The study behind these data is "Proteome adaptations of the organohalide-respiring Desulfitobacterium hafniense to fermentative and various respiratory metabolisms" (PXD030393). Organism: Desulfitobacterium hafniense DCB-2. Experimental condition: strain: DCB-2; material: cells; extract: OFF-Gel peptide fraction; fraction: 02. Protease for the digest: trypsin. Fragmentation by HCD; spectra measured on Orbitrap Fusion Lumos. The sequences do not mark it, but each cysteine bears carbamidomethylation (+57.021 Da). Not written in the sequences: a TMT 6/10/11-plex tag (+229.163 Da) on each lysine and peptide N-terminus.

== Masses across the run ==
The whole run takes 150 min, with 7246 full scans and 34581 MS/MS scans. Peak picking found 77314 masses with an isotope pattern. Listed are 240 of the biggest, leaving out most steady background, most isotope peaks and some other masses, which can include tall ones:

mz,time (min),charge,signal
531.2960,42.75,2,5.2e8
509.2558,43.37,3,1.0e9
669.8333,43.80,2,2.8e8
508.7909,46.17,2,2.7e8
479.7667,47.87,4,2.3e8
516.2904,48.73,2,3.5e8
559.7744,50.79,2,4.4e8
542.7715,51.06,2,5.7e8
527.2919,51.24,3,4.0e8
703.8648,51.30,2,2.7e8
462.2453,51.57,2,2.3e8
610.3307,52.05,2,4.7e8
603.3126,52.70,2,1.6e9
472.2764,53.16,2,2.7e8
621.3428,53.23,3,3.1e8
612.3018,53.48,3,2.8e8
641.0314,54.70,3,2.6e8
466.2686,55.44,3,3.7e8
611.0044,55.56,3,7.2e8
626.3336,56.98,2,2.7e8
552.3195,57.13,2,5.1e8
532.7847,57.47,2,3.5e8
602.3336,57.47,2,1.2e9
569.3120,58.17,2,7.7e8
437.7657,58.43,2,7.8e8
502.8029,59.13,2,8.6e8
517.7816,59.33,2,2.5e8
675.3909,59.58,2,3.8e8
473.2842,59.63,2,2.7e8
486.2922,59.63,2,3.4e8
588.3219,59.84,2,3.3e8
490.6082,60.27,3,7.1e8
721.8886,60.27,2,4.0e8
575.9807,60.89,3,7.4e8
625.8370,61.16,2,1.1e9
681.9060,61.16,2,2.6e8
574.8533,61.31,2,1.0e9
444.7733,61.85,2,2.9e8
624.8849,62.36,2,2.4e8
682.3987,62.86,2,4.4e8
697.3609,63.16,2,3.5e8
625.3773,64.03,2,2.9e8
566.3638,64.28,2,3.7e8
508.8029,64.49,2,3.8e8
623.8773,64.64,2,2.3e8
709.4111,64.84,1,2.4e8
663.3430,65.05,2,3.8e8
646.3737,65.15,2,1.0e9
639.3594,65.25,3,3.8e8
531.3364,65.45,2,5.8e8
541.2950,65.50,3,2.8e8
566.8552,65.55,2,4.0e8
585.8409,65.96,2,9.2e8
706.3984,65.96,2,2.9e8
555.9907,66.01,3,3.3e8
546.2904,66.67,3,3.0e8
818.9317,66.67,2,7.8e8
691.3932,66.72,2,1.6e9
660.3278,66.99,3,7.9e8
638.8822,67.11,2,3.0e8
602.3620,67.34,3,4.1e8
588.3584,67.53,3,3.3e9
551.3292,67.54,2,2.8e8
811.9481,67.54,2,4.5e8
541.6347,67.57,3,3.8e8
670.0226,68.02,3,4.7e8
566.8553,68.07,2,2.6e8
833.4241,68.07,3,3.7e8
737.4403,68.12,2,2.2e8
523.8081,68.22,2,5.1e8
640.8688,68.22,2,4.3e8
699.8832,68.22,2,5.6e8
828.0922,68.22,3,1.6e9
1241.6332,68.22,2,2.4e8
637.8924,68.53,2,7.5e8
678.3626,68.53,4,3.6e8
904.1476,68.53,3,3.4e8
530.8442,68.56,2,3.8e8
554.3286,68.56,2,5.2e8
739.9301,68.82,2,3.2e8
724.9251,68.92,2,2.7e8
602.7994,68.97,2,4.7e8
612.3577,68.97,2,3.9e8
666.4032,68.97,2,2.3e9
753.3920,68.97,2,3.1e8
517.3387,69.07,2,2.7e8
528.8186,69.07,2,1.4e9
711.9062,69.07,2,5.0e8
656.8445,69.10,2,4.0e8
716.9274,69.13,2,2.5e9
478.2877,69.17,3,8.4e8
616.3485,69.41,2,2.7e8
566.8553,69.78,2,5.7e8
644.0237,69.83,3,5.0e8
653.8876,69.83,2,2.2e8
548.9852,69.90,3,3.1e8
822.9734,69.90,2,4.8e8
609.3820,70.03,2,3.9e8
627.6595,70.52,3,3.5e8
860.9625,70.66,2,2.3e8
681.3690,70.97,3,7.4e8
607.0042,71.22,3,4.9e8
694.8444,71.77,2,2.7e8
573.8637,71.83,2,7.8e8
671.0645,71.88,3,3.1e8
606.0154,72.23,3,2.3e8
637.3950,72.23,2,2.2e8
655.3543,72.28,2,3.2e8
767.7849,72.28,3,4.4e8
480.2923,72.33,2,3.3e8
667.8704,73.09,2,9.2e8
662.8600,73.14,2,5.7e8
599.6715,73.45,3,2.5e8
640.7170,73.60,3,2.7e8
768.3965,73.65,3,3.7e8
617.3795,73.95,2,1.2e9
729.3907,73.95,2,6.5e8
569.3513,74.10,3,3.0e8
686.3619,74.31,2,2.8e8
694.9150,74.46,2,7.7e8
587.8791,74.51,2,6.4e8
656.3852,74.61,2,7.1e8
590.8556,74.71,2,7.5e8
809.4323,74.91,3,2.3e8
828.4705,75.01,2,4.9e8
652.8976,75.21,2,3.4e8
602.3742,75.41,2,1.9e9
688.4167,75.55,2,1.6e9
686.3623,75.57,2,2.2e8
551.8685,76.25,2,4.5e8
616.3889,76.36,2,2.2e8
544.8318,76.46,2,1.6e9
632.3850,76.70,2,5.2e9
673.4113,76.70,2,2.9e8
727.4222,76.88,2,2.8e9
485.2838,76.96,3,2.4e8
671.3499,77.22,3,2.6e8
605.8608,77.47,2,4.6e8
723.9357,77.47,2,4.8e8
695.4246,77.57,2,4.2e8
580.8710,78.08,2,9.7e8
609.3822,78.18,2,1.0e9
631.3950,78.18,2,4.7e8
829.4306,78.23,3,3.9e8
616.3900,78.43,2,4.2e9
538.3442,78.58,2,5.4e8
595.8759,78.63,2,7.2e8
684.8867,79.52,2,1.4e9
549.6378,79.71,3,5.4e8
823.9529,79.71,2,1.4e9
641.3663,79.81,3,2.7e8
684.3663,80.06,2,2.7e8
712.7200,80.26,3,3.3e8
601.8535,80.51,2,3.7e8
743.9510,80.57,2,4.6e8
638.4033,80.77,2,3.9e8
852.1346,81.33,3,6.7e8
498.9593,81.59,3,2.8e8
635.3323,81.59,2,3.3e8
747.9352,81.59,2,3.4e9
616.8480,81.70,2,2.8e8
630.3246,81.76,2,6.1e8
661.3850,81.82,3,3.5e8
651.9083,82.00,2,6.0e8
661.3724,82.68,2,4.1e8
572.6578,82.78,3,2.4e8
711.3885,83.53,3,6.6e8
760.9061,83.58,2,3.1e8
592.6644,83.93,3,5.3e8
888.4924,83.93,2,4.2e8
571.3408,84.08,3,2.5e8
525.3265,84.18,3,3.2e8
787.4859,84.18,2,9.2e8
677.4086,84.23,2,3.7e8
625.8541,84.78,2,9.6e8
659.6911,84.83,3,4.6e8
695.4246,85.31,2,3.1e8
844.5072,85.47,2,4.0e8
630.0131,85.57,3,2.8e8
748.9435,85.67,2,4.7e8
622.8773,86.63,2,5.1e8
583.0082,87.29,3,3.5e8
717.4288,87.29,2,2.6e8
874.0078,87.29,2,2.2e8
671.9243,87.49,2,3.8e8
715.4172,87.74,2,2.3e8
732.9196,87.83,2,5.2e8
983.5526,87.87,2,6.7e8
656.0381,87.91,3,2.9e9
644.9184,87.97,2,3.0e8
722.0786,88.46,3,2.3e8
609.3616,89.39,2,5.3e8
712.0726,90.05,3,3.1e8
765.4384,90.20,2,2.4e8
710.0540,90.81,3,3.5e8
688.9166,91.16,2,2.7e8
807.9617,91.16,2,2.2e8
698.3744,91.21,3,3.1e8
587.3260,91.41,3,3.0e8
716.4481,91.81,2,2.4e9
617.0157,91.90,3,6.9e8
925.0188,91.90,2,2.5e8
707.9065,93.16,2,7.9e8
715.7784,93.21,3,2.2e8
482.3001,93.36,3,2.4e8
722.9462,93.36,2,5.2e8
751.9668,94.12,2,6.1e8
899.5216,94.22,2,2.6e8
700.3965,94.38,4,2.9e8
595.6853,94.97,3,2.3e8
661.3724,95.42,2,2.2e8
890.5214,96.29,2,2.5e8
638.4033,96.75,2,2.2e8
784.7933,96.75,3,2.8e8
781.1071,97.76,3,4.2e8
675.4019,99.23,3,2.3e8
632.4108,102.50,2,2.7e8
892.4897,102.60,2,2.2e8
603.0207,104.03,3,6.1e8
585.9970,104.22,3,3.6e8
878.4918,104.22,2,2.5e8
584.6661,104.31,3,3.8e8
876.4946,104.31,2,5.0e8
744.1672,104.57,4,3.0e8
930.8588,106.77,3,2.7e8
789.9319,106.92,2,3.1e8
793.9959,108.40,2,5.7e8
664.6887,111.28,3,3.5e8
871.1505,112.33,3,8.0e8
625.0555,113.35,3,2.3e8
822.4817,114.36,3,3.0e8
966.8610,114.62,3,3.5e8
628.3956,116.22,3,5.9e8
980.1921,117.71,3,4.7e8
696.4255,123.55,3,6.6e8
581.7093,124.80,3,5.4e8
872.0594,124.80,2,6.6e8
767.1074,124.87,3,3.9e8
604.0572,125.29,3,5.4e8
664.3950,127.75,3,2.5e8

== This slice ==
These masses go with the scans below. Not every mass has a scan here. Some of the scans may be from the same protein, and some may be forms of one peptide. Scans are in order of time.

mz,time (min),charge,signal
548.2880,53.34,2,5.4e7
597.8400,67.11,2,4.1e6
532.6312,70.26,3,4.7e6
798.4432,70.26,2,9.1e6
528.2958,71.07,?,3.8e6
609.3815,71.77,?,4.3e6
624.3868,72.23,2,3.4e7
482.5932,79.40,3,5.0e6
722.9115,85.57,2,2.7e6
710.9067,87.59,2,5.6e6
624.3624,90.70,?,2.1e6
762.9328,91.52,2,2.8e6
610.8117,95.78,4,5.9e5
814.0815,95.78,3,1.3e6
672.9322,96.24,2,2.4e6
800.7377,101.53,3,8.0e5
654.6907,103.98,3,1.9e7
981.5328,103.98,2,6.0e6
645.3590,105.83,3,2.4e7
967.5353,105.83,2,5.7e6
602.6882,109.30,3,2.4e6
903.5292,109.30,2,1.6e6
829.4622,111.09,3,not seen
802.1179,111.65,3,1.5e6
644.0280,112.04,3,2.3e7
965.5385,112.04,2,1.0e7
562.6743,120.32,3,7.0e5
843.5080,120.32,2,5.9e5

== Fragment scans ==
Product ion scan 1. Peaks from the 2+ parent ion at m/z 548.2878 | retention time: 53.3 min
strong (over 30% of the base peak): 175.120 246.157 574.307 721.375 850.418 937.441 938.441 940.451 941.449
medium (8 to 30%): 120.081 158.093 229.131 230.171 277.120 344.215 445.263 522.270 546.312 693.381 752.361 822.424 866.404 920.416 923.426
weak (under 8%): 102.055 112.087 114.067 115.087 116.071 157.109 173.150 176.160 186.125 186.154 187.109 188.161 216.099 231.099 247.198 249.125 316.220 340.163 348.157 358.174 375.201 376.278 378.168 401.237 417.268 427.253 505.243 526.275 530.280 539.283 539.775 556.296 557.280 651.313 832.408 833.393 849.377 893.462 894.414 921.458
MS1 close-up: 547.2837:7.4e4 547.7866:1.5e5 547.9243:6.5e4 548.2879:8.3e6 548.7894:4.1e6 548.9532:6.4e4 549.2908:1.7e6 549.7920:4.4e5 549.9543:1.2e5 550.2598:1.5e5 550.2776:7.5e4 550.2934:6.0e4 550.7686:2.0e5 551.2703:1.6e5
Labelled peaks: 102.055 imm. E, 112.087 imm. R-NH3, 120.081 imm. F, 157.109 y1-H2O, 158.093 y1-NH3, 175.120 y1, 229.131 y2-NH3, 230.171 intact tag, 231.099 internal TE, 246.157 y2, 249.125 internal EF-CO, 277.120 internal EF, 316.220 a1, 344.215 b1, 348.157 internal FEA, 358.174 y3-NH3, 375.201 y3, 378.168 internal TEF, 417.268 a2, 427.253 b2-H2O, 445.263 b2, 505.243 y4-NH3, 522.270 y4, 539.283 precursor-H2O(2+), 539.775 precursor-NH3(2+), 546.312 a3, 556.296 b3-H2O, 557.280 b3-NH3, 574.307 b3, 651.313 y5, 693.381 a4, 721.375 b4, 752.361 y6, 822.424 a5, 832.408 b5-H2O, 833.393 b5-NH3, 850.418 b5, 893.462 a6, 921.458 b6
Assignment: NTEFEAR
Estimated probability: 0.99

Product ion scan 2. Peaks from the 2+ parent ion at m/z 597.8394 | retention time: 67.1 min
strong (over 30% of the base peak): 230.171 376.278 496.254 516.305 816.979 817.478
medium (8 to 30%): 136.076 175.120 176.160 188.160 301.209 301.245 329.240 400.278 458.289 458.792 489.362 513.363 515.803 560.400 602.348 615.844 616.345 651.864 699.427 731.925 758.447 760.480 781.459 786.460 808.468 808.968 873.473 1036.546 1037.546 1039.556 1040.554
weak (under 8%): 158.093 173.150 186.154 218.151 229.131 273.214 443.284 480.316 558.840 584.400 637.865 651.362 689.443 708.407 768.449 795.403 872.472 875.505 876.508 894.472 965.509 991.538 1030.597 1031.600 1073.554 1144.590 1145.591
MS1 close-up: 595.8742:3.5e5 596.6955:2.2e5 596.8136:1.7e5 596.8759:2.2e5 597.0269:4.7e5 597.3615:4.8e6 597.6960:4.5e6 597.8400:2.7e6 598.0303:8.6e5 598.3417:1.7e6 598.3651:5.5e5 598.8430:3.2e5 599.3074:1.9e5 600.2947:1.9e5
Labelled peaks: 136.076 imm. Y, 158.093 y1-NH3, 175.120 y1, 229.131 y2-NH3, 230.171 intact tag, 273.214 a1, 301.209 b1, 400.278 b2, 496.254 y4, 513.363 b3, 584.400 b4, 699.427 b5, 768.449 b6-H2O, 786.460 b6, 795.403 y7, 894.472 y8
Assignment: AVIADSYAR
Estimated probability: 0.99

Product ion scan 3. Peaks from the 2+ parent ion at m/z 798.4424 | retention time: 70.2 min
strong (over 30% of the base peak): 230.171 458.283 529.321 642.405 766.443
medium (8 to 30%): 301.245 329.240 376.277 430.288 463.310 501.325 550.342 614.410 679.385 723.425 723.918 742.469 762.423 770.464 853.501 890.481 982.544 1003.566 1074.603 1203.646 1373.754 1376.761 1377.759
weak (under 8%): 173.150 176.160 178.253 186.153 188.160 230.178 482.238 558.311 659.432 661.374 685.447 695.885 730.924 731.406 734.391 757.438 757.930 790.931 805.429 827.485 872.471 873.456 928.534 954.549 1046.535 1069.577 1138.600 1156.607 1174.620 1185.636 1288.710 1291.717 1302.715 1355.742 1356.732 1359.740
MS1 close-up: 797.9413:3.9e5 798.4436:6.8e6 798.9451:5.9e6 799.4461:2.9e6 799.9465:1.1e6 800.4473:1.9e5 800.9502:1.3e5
Labelled peaks: 230.171 intact tag, 301.245 a1, 329.240 b1, 376.277 y1, 430.288 a2, 458.283 b2, 463.310 y2, 501.325 a3, 529.321 b3, 550.342 y3, 614.410 a4, 642.405 b4, 661.374 y4-H2O, 679.385 y4, 742.469 a5, 762.423 y5-CH4SO, 766.443 precursor-CH4SO(2+), 770.464 b5, 853.501 b6-CH4SO, 890.481 y6-CH4SO, 982.544 b7-CH4SO, 1003.566 y7-CH4SO, 1046.535 b7, 1069.577 b8-CH4SO, 1074.603 y8-CH4SO, 1138.600 y8, 1156.607 b9-CH4SO, 1203.646 y9-CH4SO
Assignment: VEALQM[Oxidation]ESSK
Estimated probability: 0.99

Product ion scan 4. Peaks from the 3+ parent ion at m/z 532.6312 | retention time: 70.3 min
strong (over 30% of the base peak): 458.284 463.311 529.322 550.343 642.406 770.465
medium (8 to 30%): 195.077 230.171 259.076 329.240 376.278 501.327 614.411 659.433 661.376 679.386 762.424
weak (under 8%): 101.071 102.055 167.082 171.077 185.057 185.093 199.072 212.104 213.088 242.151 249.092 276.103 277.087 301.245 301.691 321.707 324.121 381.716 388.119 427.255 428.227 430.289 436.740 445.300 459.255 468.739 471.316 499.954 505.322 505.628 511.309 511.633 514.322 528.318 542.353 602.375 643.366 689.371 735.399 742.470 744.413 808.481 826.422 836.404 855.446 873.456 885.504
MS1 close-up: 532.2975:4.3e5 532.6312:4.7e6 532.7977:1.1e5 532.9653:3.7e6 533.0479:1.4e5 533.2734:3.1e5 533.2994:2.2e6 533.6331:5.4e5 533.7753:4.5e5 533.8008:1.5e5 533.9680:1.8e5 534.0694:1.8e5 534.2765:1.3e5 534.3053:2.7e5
The same neutral mass as scan 3, in a different charge state and at about the same time. Shared peaks include that scan's b2, b3, b4, b5, y1, y2, y3 and y4.
Labelled peaks: 101.071 imm. Q, 102.055 imm. E, 230.171 intact tag, 242.151 internal LQ, 249.092 internal M[Oxidation]E-CO, 259.076 internal M[Oxidation]E-H2O, 276.103 internal QM[Oxidation], 277.087 internal M[Oxidation]E, 301.245 a1, 329.240 b1, 376.278 y1, 430.289 a2, 445.300 y2-H2O, 458.284 b2, 463.311 y2, 468.739 y6-H2O(2+), 501.327 a3, 511.309 b3-H2O, 529.322 b3, 550.343 y3, 614.411 a4, 642.406 b4, 661.376 y4-H2O, 679.386 y4, 742.470 a5, 762.424 y5-CH4SO, 770.465 b5, 826.422 y5
Assignment: VEALQM[Oxidation]ESSK
Estimated probability: 0.99

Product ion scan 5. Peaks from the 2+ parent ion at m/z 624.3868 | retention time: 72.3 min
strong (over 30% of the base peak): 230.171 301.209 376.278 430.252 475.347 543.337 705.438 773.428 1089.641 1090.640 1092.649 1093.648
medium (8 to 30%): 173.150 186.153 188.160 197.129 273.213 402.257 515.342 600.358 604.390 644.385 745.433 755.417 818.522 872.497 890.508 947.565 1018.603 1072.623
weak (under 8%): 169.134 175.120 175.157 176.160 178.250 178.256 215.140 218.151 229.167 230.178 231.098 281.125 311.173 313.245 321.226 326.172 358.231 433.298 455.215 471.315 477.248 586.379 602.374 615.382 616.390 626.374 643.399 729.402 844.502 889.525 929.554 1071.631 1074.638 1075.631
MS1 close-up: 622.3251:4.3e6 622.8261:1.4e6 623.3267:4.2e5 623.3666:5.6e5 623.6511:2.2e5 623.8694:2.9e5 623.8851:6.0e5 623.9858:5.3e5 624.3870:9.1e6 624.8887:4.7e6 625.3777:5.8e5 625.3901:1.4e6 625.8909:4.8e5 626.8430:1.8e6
Labelled peaks: 197.129 internal LT-H2O, 215.140 internal LT, 230.171 intact tag, 231.098 internal TE, 273.213 a1, 301.209 b1, 376.278 y1, 402.257 a2, 430.252 b2, 475.347 y2, 515.342 a3, 543.337 b3, 586.379 y3-H2O, 604.390 y3, 615.382 precursor-H2O(2+), 616.390 a4, 626.374 b4-H2O, 644.385 b4, 705.438 y4, 745.433 a5, 755.417 b5-H2O, 773.428 b5, 818.522 y5, 844.502 a6, 872.497 b6, 929.554 y6-H2O, 947.565 y6
Assignment: AELTEVK
Estimated probability: 0.99

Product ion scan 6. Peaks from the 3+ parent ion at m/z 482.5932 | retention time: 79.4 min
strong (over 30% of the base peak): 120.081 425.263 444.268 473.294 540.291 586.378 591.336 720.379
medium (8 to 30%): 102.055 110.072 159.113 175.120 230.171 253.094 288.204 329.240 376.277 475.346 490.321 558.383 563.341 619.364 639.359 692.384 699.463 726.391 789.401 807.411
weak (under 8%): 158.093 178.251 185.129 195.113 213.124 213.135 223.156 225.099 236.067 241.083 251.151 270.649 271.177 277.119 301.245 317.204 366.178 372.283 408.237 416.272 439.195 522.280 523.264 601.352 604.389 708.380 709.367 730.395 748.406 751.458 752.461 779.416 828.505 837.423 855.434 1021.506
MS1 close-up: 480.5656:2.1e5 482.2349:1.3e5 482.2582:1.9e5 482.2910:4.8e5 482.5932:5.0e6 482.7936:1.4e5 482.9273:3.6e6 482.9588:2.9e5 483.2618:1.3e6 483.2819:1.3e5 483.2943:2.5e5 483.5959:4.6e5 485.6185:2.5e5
Labelled peaks: 102.055 imm. E, 110.072 imm. H, 120.081 imm. F, 158.093 y1-NH3, 175.120 y1, 213.135 y3(2+), 223.156 internal HL-CO, 225.099 internal DH-CO, 230.171 intact tag, 251.151 internal HL, 253.094 internal DH, 270.649 y4(2+), 271.177 y2-NH3, 277.119 internal FE, 288.204 y2, 301.245 a1, 329.240 b1, 366.178 internal DHL, 408.237 y3-NH3, 416.272 a2, 425.263 y3, 439.195 internal SVDH, 444.268 b2, 522.280 y4-H2O, 523.264 y4-NH3, 540.291 y4, 563.341 a3, 591.336 b3, 639.359 y5, 692.384 a4, 708.380 y6-H2O, 709.367 y6-NH3, 720.379 b4, 726.391 y6, 779.416 a5, 789.401 b5-H2O, 807.411 b5, 837.423 y7-H2O, 855.434 y7, 1021.506 b7
Assignment: VDFESVDHLR
Estimated probability: 0.99

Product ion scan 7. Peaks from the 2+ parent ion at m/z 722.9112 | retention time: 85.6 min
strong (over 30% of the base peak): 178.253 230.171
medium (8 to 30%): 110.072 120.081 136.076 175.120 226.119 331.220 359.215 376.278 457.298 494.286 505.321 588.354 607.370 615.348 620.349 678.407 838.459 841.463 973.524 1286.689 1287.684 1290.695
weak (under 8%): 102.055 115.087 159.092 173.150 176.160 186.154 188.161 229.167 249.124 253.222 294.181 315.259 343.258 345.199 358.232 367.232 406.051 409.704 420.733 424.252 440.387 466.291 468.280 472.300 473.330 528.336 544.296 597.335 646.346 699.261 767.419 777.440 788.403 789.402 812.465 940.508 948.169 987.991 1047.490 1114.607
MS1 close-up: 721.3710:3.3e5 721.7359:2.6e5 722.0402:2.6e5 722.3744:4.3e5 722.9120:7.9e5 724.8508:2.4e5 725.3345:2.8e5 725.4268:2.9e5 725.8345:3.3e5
Labelled peaks: 102.055 imm. E, 120.081 imm. F, 136.076 imm. Y, 230.171 intact tag, 331.220 a1, 359.215 b1, 376.278 y1, 472.300 b2, 505.321 y2, 777.440 b5, 940.508 b6, 973.524 y6
Assignment: EIASFYEK
Estimated probability: 0.95

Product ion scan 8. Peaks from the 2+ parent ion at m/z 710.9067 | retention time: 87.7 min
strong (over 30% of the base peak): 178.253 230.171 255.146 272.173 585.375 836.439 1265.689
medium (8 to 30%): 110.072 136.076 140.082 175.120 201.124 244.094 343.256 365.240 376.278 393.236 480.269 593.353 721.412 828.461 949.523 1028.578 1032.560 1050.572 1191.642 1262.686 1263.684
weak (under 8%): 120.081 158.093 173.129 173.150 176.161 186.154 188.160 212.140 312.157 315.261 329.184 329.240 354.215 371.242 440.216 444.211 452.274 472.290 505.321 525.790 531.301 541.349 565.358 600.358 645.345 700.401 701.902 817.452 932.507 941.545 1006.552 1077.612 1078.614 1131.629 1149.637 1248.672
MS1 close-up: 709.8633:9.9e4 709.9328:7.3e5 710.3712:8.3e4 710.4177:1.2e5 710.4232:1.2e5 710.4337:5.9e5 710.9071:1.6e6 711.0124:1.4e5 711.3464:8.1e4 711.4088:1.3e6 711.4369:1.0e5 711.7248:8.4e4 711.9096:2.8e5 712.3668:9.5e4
Labelled peaks: 136.076 imm. Y, 158.093 y1-NH3, 173.129 internal SI-CO, 175.120 y1, 201.124 internal SI, 230.171 intact tag, 244.094 internal QD, 255.146 y2-NH3, 272.173 y2, 329.184 internal SIQ, 354.215 y3-NH3, 365.240 a1, 371.242 y3, 393.236 b1, 444.211 internal SIQD, 452.274 a2, 472.290 y4, 480.269 b2, 565.358 a3, 585.375 y5, 593.353 b3, 700.401 y6, 701.902 precursor-H2O(2+), 721.412 b4, 828.461 y7, 836.439 b5, 941.545 y8, 949.523 b6, 1028.578 y9, 1032.560 b7-H2O, 1050.572 b7, 1131.629 b8-H2O, 1149.637 b8
Assignment: YSIQDITVPR
Estimated probability: 0.99

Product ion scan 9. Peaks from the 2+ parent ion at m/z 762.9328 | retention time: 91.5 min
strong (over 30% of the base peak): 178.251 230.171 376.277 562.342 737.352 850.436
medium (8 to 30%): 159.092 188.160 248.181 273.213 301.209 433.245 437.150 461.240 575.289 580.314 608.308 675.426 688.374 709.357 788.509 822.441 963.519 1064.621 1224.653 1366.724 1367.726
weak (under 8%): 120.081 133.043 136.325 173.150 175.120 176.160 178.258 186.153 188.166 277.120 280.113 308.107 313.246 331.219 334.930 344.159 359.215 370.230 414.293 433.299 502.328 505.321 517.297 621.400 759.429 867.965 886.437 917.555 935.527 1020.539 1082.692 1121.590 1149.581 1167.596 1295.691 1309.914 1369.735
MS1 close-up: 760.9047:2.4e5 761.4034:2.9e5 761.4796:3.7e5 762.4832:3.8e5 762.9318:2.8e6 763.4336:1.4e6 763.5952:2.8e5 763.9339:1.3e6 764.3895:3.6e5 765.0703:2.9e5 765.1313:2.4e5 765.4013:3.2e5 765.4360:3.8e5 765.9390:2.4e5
Labelled peaks: 120.081 imm. F, 133.043 imm. C(cam), 230.171 intact tag, 273.213 a1, 277.120 internal FE, 280.113 internal CF-CO, 301.209 b1, 308.107 internal CF, 376.277 y1, 433.245 a2, 437.150 internal CFE, 461.240 b2, 505.321 y2, 562.342 y3, 580.314 a3, 608.308 b3, 675.426 y4, 709.357 a4, 737.352 b4, 788.509 y5, 822.441 a5, 850.436 b5, 917.555 y6, 935.527 a6, 963.519 b6, 1020.539 b7, 1064.621 y7, 1121.590 a8, 1149.581 b8, 1224.653 y8
Assignment: ACFEIIGEK
Estimated probability: 0.99

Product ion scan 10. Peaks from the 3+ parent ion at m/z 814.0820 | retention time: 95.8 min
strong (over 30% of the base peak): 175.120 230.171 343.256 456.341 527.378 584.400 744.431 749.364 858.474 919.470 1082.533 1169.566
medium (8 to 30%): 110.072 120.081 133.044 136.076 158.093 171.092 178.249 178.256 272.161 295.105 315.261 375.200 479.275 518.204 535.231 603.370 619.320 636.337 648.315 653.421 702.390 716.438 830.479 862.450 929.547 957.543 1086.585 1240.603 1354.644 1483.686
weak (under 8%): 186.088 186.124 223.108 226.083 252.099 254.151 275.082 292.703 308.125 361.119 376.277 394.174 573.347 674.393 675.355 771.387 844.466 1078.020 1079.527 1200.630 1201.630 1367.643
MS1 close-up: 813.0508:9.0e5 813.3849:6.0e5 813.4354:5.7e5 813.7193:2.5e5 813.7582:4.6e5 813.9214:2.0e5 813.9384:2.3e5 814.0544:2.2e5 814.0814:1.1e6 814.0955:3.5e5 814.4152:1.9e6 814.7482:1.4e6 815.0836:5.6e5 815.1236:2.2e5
Labelled peaks: 133.044 imm. C(cam), 136.076 imm. Y, 158.093 y1-NH3, 175.120 y1, 186.088 internal NA, 230.171 intact tag, 254.151 internal GLT-H2O, 272.161 internal GLT, 275.082 internal CN, 308.125 internal SYG, 315.261 a1, 343.256 b1, 361.119 internal CAE, 375.200 y3, 456.341 b2, 518.204 y4-NH3, 527.378 b3, 535.231 y4, 584.400 b4, 648.315 y5, 716.438 a5, 744.431 b5, 749.364 y6, 830.479 a6, 858.474 b6, 862.450 y7, 919.470 y8, 929.547 a7, 957.543 b7, 1082.533 y9, 1086.585 b8, 1169.566 y10, 1200.630 b9, 1201.630 b9 isotope, 1240.603 y11, 1354.644 y12, 1483.686 y13
Assignment: IIAGCNVENASYGLTICAER
Estimated probability: 0.99

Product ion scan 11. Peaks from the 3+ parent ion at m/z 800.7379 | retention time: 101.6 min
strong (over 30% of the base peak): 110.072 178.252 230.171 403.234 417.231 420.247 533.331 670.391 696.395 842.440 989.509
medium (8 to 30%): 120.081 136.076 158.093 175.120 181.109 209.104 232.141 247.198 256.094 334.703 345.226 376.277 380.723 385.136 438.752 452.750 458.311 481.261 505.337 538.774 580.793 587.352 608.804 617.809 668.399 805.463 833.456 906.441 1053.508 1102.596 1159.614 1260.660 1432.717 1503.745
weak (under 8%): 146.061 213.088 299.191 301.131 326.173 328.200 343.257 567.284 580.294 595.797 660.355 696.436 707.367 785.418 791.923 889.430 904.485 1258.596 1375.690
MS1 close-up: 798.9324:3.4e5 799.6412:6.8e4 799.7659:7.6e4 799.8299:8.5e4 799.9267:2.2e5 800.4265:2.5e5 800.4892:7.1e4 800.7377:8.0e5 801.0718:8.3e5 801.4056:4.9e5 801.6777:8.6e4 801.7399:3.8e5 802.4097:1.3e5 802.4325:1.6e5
Labelled peaks: 110.072 imm. H, 120.081 imm. F, 136.076 imm. Y, 158.093 y1-NH3, 175.120 y1, 181.109 internal HA-CO, 209.104 internal HA, 230.171 intact tag, 232.141 y2, 301.131 internal YH, 328.200 y3-NH3, 345.226 y3, 417.231 b4(2+), 420.247 b1, 452.750 b5(2+), 458.311 y4, 481.261 b6(2+), 505.337 a2, 533.331 b2, 538.774 b7(2+), 580.294 b8-H2O(2+), 580.793 b8-H2O(2+) isotope, 587.352 y5, 608.804 b9-H2O(2+), 617.809 b9(2+), 668.399 a3, 670.391 y6-CH4SO, 696.395 b3, 785.418 y7-CH4SO, 805.463 a4, 833.456 b4, 842.440 y8-CH4SO, 904.485 b5, 906.441 y8, 989.509 y9-CH4SO, 1053.508 y9, 1102.596 y10-CH4SO, 1159.614 y11-CH4SO, 1260.660 y12-CH4SO, 1375.690 y13-CH4SO, 1432.717 y14-CH4SO, 1503.745 y15-CH4SO
Assignment: W[Trp->Kynurenin]IYHAGDTGLFGDM[Oxidation]ELIGR
Estimated probability: 0.90

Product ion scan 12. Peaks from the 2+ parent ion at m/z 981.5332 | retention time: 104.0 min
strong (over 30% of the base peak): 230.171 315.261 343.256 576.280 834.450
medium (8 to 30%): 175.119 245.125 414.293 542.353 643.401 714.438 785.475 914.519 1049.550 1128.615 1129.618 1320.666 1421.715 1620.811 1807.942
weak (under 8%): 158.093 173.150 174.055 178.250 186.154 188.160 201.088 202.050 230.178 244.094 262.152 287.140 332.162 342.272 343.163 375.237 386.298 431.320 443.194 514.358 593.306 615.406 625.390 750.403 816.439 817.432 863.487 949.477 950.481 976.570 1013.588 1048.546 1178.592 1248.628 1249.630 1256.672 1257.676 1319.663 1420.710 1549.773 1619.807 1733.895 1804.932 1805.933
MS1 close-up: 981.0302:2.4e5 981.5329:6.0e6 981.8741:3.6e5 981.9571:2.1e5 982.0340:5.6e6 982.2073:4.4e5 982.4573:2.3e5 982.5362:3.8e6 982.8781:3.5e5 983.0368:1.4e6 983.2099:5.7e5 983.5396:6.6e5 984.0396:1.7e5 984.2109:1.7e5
Labelled peaks: 158.093 y1-NH3, 175.119 y1, 201.088 internal AE, 230.171 intact tag, 244.094 internal DQ, 245.125 y2-NH3, 262.152 y2, 315.261 a1, 332.162 internal IW[Dioxidation], 343.163 internal VDQ, 343.256 b1, 375.237 y3, 386.298 a2, 414.293 b2, 514.358 a3, 542.353 b3, 576.280 y4-NH3, 593.306 y4, 615.406 a4, 625.390 b4-H2O, 643.401 b4, 714.438 b5, 785.475 b6, 816.439 y6-H2O, 834.450 y6, 914.519 b7, 949.477 y7, 1013.588 b8, 1048.546 y8, 1049.550 y8 isotope, 1128.615 b9, 1129.618 b9 isotope, 1248.628 y10, 1256.672 b10, 1257.676 b10 isotope, 1319.663 y11, 1420.710 y12, 1619.807 y14
Assignment: IAQTAAEVDQIW[Dioxidation]LSR
Estimated probability: 0.90

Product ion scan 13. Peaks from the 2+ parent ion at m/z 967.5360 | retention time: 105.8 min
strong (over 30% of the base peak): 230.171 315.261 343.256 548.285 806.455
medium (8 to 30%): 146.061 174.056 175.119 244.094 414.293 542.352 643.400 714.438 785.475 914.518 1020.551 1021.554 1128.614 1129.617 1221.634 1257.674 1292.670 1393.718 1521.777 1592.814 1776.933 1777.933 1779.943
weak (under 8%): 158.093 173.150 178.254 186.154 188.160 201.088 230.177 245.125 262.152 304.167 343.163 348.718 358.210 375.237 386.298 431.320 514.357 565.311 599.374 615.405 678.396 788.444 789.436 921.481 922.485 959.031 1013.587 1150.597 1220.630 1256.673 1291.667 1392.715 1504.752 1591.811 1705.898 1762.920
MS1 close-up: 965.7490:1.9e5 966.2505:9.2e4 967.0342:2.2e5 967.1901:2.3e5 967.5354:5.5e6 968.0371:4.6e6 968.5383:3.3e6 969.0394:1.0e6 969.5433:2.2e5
Against scan 12, this peptide measures about 27.99 Da lighter. Recurring here: scan 12's b6, b7, b8, b9, b10, y1, y2 and y3. Shifted by that mass: that scan's y4 to 565.311, y6 to 806.455, y7 to 921.481, y8 to 1020.551, y10 to 1220.630.
Labelled peaks: 158.093 y1-NH3, 175.119 y1, 201.088 internal AE, 230.171 intact tag, 244.094 internal DQ, 245.125 y2-NH3, 262.152 y2, 304.167 internal IW[Trp->Kynurenin], 315.261 a1, 343.163 internal VDQ, 343.256 b1, 358.210 y3-NH3, 375.237 y3, 386.298 a2, 414.293 b2, 514.357 a3, 542.352 b3, 548.285 y4-NH3, 565.311 y4, 615.405 a4, 643.400 b4, 678.396 y5, 714.438 b5, 785.475 b6, 788.444 y6-H2O, 806.455 y6, 914.518 b7, 921.481 y7, 1013.587 b8, 1020.551 y8, 1021.554 y8 isotope, 1128.614 b9, 1129.617 b9 isotope, 1220.630 y10, 1256.673 b10, 1291.667 y11, 1392.715 y12, 1591.811 y14
Assignment: IAQTAAEVDQIW[Trp->Kynurenin]LSR
Estimated probability: 0.90

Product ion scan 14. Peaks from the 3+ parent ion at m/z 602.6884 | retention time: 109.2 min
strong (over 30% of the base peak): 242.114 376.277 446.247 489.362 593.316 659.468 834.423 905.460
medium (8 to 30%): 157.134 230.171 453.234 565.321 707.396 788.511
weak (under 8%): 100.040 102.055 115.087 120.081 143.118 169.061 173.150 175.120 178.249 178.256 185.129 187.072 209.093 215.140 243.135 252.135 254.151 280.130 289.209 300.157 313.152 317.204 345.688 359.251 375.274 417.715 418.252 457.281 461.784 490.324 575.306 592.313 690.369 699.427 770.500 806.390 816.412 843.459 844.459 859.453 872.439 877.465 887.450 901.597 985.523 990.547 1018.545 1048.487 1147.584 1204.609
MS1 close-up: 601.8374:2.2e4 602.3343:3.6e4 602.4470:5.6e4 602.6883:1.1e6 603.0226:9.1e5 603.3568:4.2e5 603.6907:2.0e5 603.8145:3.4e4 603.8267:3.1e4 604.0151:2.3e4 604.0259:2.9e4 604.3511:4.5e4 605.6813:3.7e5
Labelled peaks: no ion series assigned
Assignment: no peptide assigned

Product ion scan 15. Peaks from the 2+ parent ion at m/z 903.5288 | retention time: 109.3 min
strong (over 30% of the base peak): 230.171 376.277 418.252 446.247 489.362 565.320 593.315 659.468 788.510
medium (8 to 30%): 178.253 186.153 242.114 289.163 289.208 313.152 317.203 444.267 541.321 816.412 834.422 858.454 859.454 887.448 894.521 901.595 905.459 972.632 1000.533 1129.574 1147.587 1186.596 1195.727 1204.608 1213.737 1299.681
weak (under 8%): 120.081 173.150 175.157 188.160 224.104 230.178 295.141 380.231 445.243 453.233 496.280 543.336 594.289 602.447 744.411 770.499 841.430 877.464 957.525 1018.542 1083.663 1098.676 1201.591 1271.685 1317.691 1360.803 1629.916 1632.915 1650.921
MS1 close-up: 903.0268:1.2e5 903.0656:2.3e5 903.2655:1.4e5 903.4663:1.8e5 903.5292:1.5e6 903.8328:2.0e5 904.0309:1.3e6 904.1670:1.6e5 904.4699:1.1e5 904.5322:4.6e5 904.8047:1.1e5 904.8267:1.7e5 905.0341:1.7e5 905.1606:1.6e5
Labelled peaks: 120.081 imm. F, 230.171 intact tag, 242.114 internal P[Oxidation]Q, 289.208 a1, 313.152 internal P[Oxidation]QA, 317.203 b1, 376.277 y1, 418.252 a2, 446.247 b2, 489.362 y2, 565.320 a3, 593.315 b3, 602.447 y3, 659.468 y4, 770.499 y5-H2O, 788.510 y5, 816.412 b5-H2O, 834.422 b5, 877.464 a6, 887.448 b6-H2O, 894.521 precursor-H2O(2+), 901.595 y6, 905.459 b6, 972.632 y7, 1000.533 b7-H2O, 1018.542 b7, 1083.663 y8-NH3, 1129.574 b8-H2O, 1147.587 b8, 1186.596 b9-H2O, 1195.727 y9-H2O, 1204.608 b9, 1213.737 y9, 1299.681 b10-H2O, 1317.691 b10, 1360.803 y10
Assignment: SEFP[Oxidation]QAIEGILK
Estimated probability: 0.75

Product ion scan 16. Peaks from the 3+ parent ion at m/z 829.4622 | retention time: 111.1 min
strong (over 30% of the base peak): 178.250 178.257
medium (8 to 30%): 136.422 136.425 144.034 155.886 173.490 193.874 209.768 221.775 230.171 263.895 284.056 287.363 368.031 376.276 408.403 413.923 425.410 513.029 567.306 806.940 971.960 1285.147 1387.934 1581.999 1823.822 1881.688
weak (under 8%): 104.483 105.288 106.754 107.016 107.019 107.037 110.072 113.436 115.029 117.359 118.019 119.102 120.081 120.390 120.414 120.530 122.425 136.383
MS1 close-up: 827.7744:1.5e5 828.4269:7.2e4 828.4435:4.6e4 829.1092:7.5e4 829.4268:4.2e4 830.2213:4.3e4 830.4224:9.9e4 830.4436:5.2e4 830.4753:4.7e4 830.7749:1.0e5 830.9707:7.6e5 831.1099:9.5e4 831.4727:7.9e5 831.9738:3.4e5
Labelled peaks: no ion series assigned
Assignment: unassigned

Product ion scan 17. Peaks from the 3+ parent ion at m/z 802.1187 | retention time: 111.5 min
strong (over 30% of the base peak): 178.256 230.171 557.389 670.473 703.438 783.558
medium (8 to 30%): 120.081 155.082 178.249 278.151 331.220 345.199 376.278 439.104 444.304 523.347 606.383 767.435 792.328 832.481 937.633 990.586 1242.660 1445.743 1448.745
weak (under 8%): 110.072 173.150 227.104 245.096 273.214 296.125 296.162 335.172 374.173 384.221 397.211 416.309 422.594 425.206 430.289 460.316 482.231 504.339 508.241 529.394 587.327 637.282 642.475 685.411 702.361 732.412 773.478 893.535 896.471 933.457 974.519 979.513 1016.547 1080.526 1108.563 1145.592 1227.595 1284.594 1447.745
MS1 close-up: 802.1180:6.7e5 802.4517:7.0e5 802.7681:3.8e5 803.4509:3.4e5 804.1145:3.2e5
Labelled peaks: 120.081 imm. F, 155.082 internal PG, 227.104 internal EP, 230.171 intact tag, 245.096 internal PM[Oxidation], 278.151 internal PPT-H2O, 296.162 internal PPT, 331.220 b1, 376.278 y1, 384.221 y4(2+), 416.309 a2, 425.206 internal PPTE, 444.304 b2, 523.347 y2, 529.394 a3, 557.389 b3, 606.383 y3-CH4SO, 642.475 a4, 670.473 b4, 703.438 y4-CH4SO, 767.435 y4, 783.558 b5, 832.481 y5-CH4SO, 896.471 y5, 937.633 b7, 979.513 y6-CH4SO, 1108.563 y7-CH4SO
Assignment: TIILLPGPPTEM[Oxidation]EPM[Oxidation]FK
Estimated probability: 0.98

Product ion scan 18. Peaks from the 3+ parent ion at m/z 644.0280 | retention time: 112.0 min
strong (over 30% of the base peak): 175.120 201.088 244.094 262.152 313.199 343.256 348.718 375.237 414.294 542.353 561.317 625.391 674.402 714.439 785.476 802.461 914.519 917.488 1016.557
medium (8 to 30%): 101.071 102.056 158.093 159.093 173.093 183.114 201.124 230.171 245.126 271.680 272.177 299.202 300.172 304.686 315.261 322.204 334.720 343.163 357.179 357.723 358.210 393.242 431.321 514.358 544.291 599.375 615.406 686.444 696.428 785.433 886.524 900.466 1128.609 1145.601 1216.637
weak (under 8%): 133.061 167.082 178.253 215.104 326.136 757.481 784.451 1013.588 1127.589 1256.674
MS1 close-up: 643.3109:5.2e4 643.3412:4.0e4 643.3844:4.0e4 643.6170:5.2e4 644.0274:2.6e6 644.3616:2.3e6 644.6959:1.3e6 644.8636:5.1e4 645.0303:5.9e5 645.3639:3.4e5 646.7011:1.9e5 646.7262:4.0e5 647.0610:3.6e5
Against scan 13, this peptide measures about 4.00 Da lighter. Recurring here: that scan's b6, b7, b8, b9, b10, y1, y2 and y3. Shifted by that mass: that scan's y4 to 561.317, y5 to 674.402, y6 to 802.461, y7 to 917.488, y8 to 1016.557.
Labelled peaks: 101.071 imm. Q, 102.056 imm. E, 158.093 y1-NH3, 159.093 imm. W, 173.093 internal TA, 175.120 y1, 183.114 internal LS-H2O, 201.088 internal AE, 201.124 internal LS, 215.104 internal VD, 230.171 intact tag, 244.094 internal DQ, 245.126 y2-NH3, 262.152 y2, 272.177 internal IW-CO, 300.172 internal IW, 315.261 a1, 343.163 internal VDQ, 343.256 b1, 357.179 internal DQI, 358.210 y3-NH3, 375.237 y3, 414.294 b2, 514.358 a3, 542.353 b3, 544.291 y4-NH3, 561.317 y4, 625.391 b4-H2O, 674.402 y5, 686.444 a5, 696.428 b5-H2O, 714.439 b5, 757.481 a6, 784.451 y6-H2O, 785.433 y6-NH3, 785.476 b6, 802.461 y6, 886.524 a7, 900.466 y7-NH3, 914.519 b7, 917.488 y7, 1013.588 b8, 1016.557 y8, 1127.589 y9-H2O, 1128.609 b9, 1145.601 y9, 1216.637 y10, 1256.674 b10
Assignment: IAQTAAEVDQIWLSR
Estimated probability: 0.99

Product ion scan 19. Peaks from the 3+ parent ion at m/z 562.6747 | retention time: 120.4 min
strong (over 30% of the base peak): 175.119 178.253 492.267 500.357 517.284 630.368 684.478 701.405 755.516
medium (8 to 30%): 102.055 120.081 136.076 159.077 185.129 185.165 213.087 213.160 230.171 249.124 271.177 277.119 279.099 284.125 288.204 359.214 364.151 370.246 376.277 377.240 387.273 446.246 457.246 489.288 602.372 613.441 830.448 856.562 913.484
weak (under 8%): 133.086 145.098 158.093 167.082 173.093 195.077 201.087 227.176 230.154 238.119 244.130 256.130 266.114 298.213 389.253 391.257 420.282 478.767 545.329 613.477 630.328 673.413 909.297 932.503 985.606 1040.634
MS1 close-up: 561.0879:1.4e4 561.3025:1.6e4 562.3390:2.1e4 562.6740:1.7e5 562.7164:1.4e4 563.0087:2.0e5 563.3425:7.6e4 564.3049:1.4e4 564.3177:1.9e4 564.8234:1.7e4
Labelled peaks: 102.055 imm. E, 145.098 internal TA-CO, 158.093 y1-NH3, 159.077 internal SA, 173.093 internal TA, 175.119 y1, 185.129 internal AL, 185.165 internal LV-CO, 201.087 internal AE, 213.160 internal LV, 227.176 internal LL, 230.171 intact tag, 244.130 internal TAA, 271.177 y2-NH3, 288.204 y2, 298.213 internal ALL, 359.214 b1, 370.246 y3-NH3, 387.273 y3, 446.246 b2, 489.288 a3, 500.357 y4, 517.284 b3, 602.372 a4, 613.441 y5, 630.368 b4, 673.413 a5, 684.478 y6, 701.405 b5, 755.516 y7, 830.448 b6, 856.562 y8, 913.484 b7-H2O, 985.606 y9
Assignment: ESALAETAALLVLR
Estimated probability: 0.99

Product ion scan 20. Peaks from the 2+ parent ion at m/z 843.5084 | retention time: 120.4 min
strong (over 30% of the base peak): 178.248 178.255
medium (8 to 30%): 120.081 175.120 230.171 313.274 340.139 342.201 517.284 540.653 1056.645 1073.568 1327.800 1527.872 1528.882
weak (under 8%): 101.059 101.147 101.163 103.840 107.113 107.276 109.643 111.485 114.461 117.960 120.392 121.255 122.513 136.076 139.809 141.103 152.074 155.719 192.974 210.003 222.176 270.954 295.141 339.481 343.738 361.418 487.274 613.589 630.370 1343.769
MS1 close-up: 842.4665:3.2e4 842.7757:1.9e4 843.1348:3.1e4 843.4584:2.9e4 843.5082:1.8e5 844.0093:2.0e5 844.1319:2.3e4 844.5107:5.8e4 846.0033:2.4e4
The same neutral mass as scan 19, at another charge and at about the same time. Recurring here: that scan's b3, b4 and y1.
Labelled peaks: 175.120 y1, 230.171 intact tag, 517.284 b3, 630.370 b4, 1056.645 y10, 1073.568 b9, 1327.800 y13
Assignment: ESALAETAALLVLR
Estimated probability: 0.90

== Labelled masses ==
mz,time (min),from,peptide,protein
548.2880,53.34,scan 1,NTEFEAR,leuD
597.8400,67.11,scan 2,AVIADSYAR,leuD
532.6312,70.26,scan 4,VEALQM[Oxidation]ESSK,Uncharacterized protein (B8FP11)
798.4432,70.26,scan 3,VEALQM[Oxidation]ESSK,Uncharacterized protein (B8FP11)
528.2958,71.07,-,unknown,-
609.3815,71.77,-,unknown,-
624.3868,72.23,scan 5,AELTEVK,Uncharacterized protein (B8FP11)
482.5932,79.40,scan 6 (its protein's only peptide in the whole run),VDFESVDHLR,Oxidoreductase domain protein (B8FRW3) (rests on one peptide)
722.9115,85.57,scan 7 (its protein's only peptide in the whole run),EIASFYEK,L-carnitine dehydratase/bile acid-inducible protein F (B8FXJ7) (rests on one peptide)
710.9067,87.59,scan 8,YSIQDITVPR,D-lactate dehydrogenase (Cytochrome) (B8FVI5)
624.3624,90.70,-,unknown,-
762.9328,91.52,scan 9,ACFEIIGEK,DSY1309
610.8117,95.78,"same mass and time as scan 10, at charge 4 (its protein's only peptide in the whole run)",IIAGCNVENASYGLTICAER,Cytidine deaminase (B8FUL1) (rests on one peptide)
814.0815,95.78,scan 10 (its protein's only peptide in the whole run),IIAGCNVENASYGLTICAER,Cytidine deaminase (B8FUL1) (rests on one peptide)
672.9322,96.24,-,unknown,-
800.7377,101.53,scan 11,W[Trp->Kynurenin]IYHAGDTGLFGDM[Oxidation]ELIGR,DSY1309
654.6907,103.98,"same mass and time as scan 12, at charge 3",IAQTAAEVDQIW[Dioxidation]LSR,D-lactate dehydrogenase (Cytochrome) (B8FVI5)
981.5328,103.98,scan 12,IAQTAAEVDQIW[Dioxidation]LSR,D-lactate dehydrogenase (Cytochrome) (B8FVI5)
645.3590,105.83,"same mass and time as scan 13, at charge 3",IAQTAAEVDQIW[Trp->Kynurenin]LSR,D-lactate dehydrogenase (Cytochrome) (B8FVI5)
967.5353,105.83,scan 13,IAQTAAEVDQIW[Trp->Kynurenin]LSR,D-lactate dehydrogenase (Cytochrome) (B8FVI5)
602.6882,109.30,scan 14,unknown,-
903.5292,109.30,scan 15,SEFP[Oxidation]QAIEGILK (uncertain),"D-lactate dehydrogenase (Cytochrome) (B8FVI5), if the peptide is right"
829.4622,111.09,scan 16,unknown,-
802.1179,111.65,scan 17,TIILLPGPPTEM[Oxidation]EPM[Oxidation]FK,cinA
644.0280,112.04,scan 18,IAQTAAEVDQIWLSR,D-lactate dehydrogenase (Cytochrome) (B8FVI5)
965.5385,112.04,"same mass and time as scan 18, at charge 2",IAQTAAEVDQIWLSR,D-lactate dehydrogenase (Cytochrome) (B8FVI5)
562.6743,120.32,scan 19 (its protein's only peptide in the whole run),ESALAETAALLVLR,Transposase IS3/IS911 family protein (B8FVQ4) (rests on one peptide)
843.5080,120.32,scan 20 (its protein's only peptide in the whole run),ESALAETAALLVLR,Transposase IS3/IS911 family protein (B8FVQ4) (rests on one peptide)

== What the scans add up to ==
- Scans 1 and 2: 2 peptides of 3-isopropylmalate dehydratase small subunit (leuD, B8FUA0). These scans cover residues 78-86 and 130-136 of its 162 residues.
- Scans 3, 4 and 5: 2 peptides of Uncharacterized protein (Dhaf_1484, B8FP11). These scans cover residues 40-46 and 110-119 of its 139 residues.
- Scans 8, 12, 13 and 18: 2 peptides of D-lactate dehydrogenase (Cytochrome) (Dhaf_4382, B8FVI5). These scans cover residues 308-322 and 336-345 of its 459 residues. Scan 15 may belong here too.
- Scans 9 and 11: 2 peptides of UPF0173 metal-dependent hydrolase DSY1309 (DSY1309, Q24XZ4). These scans cover residues 12-20 and 142-160 of its 236 residues.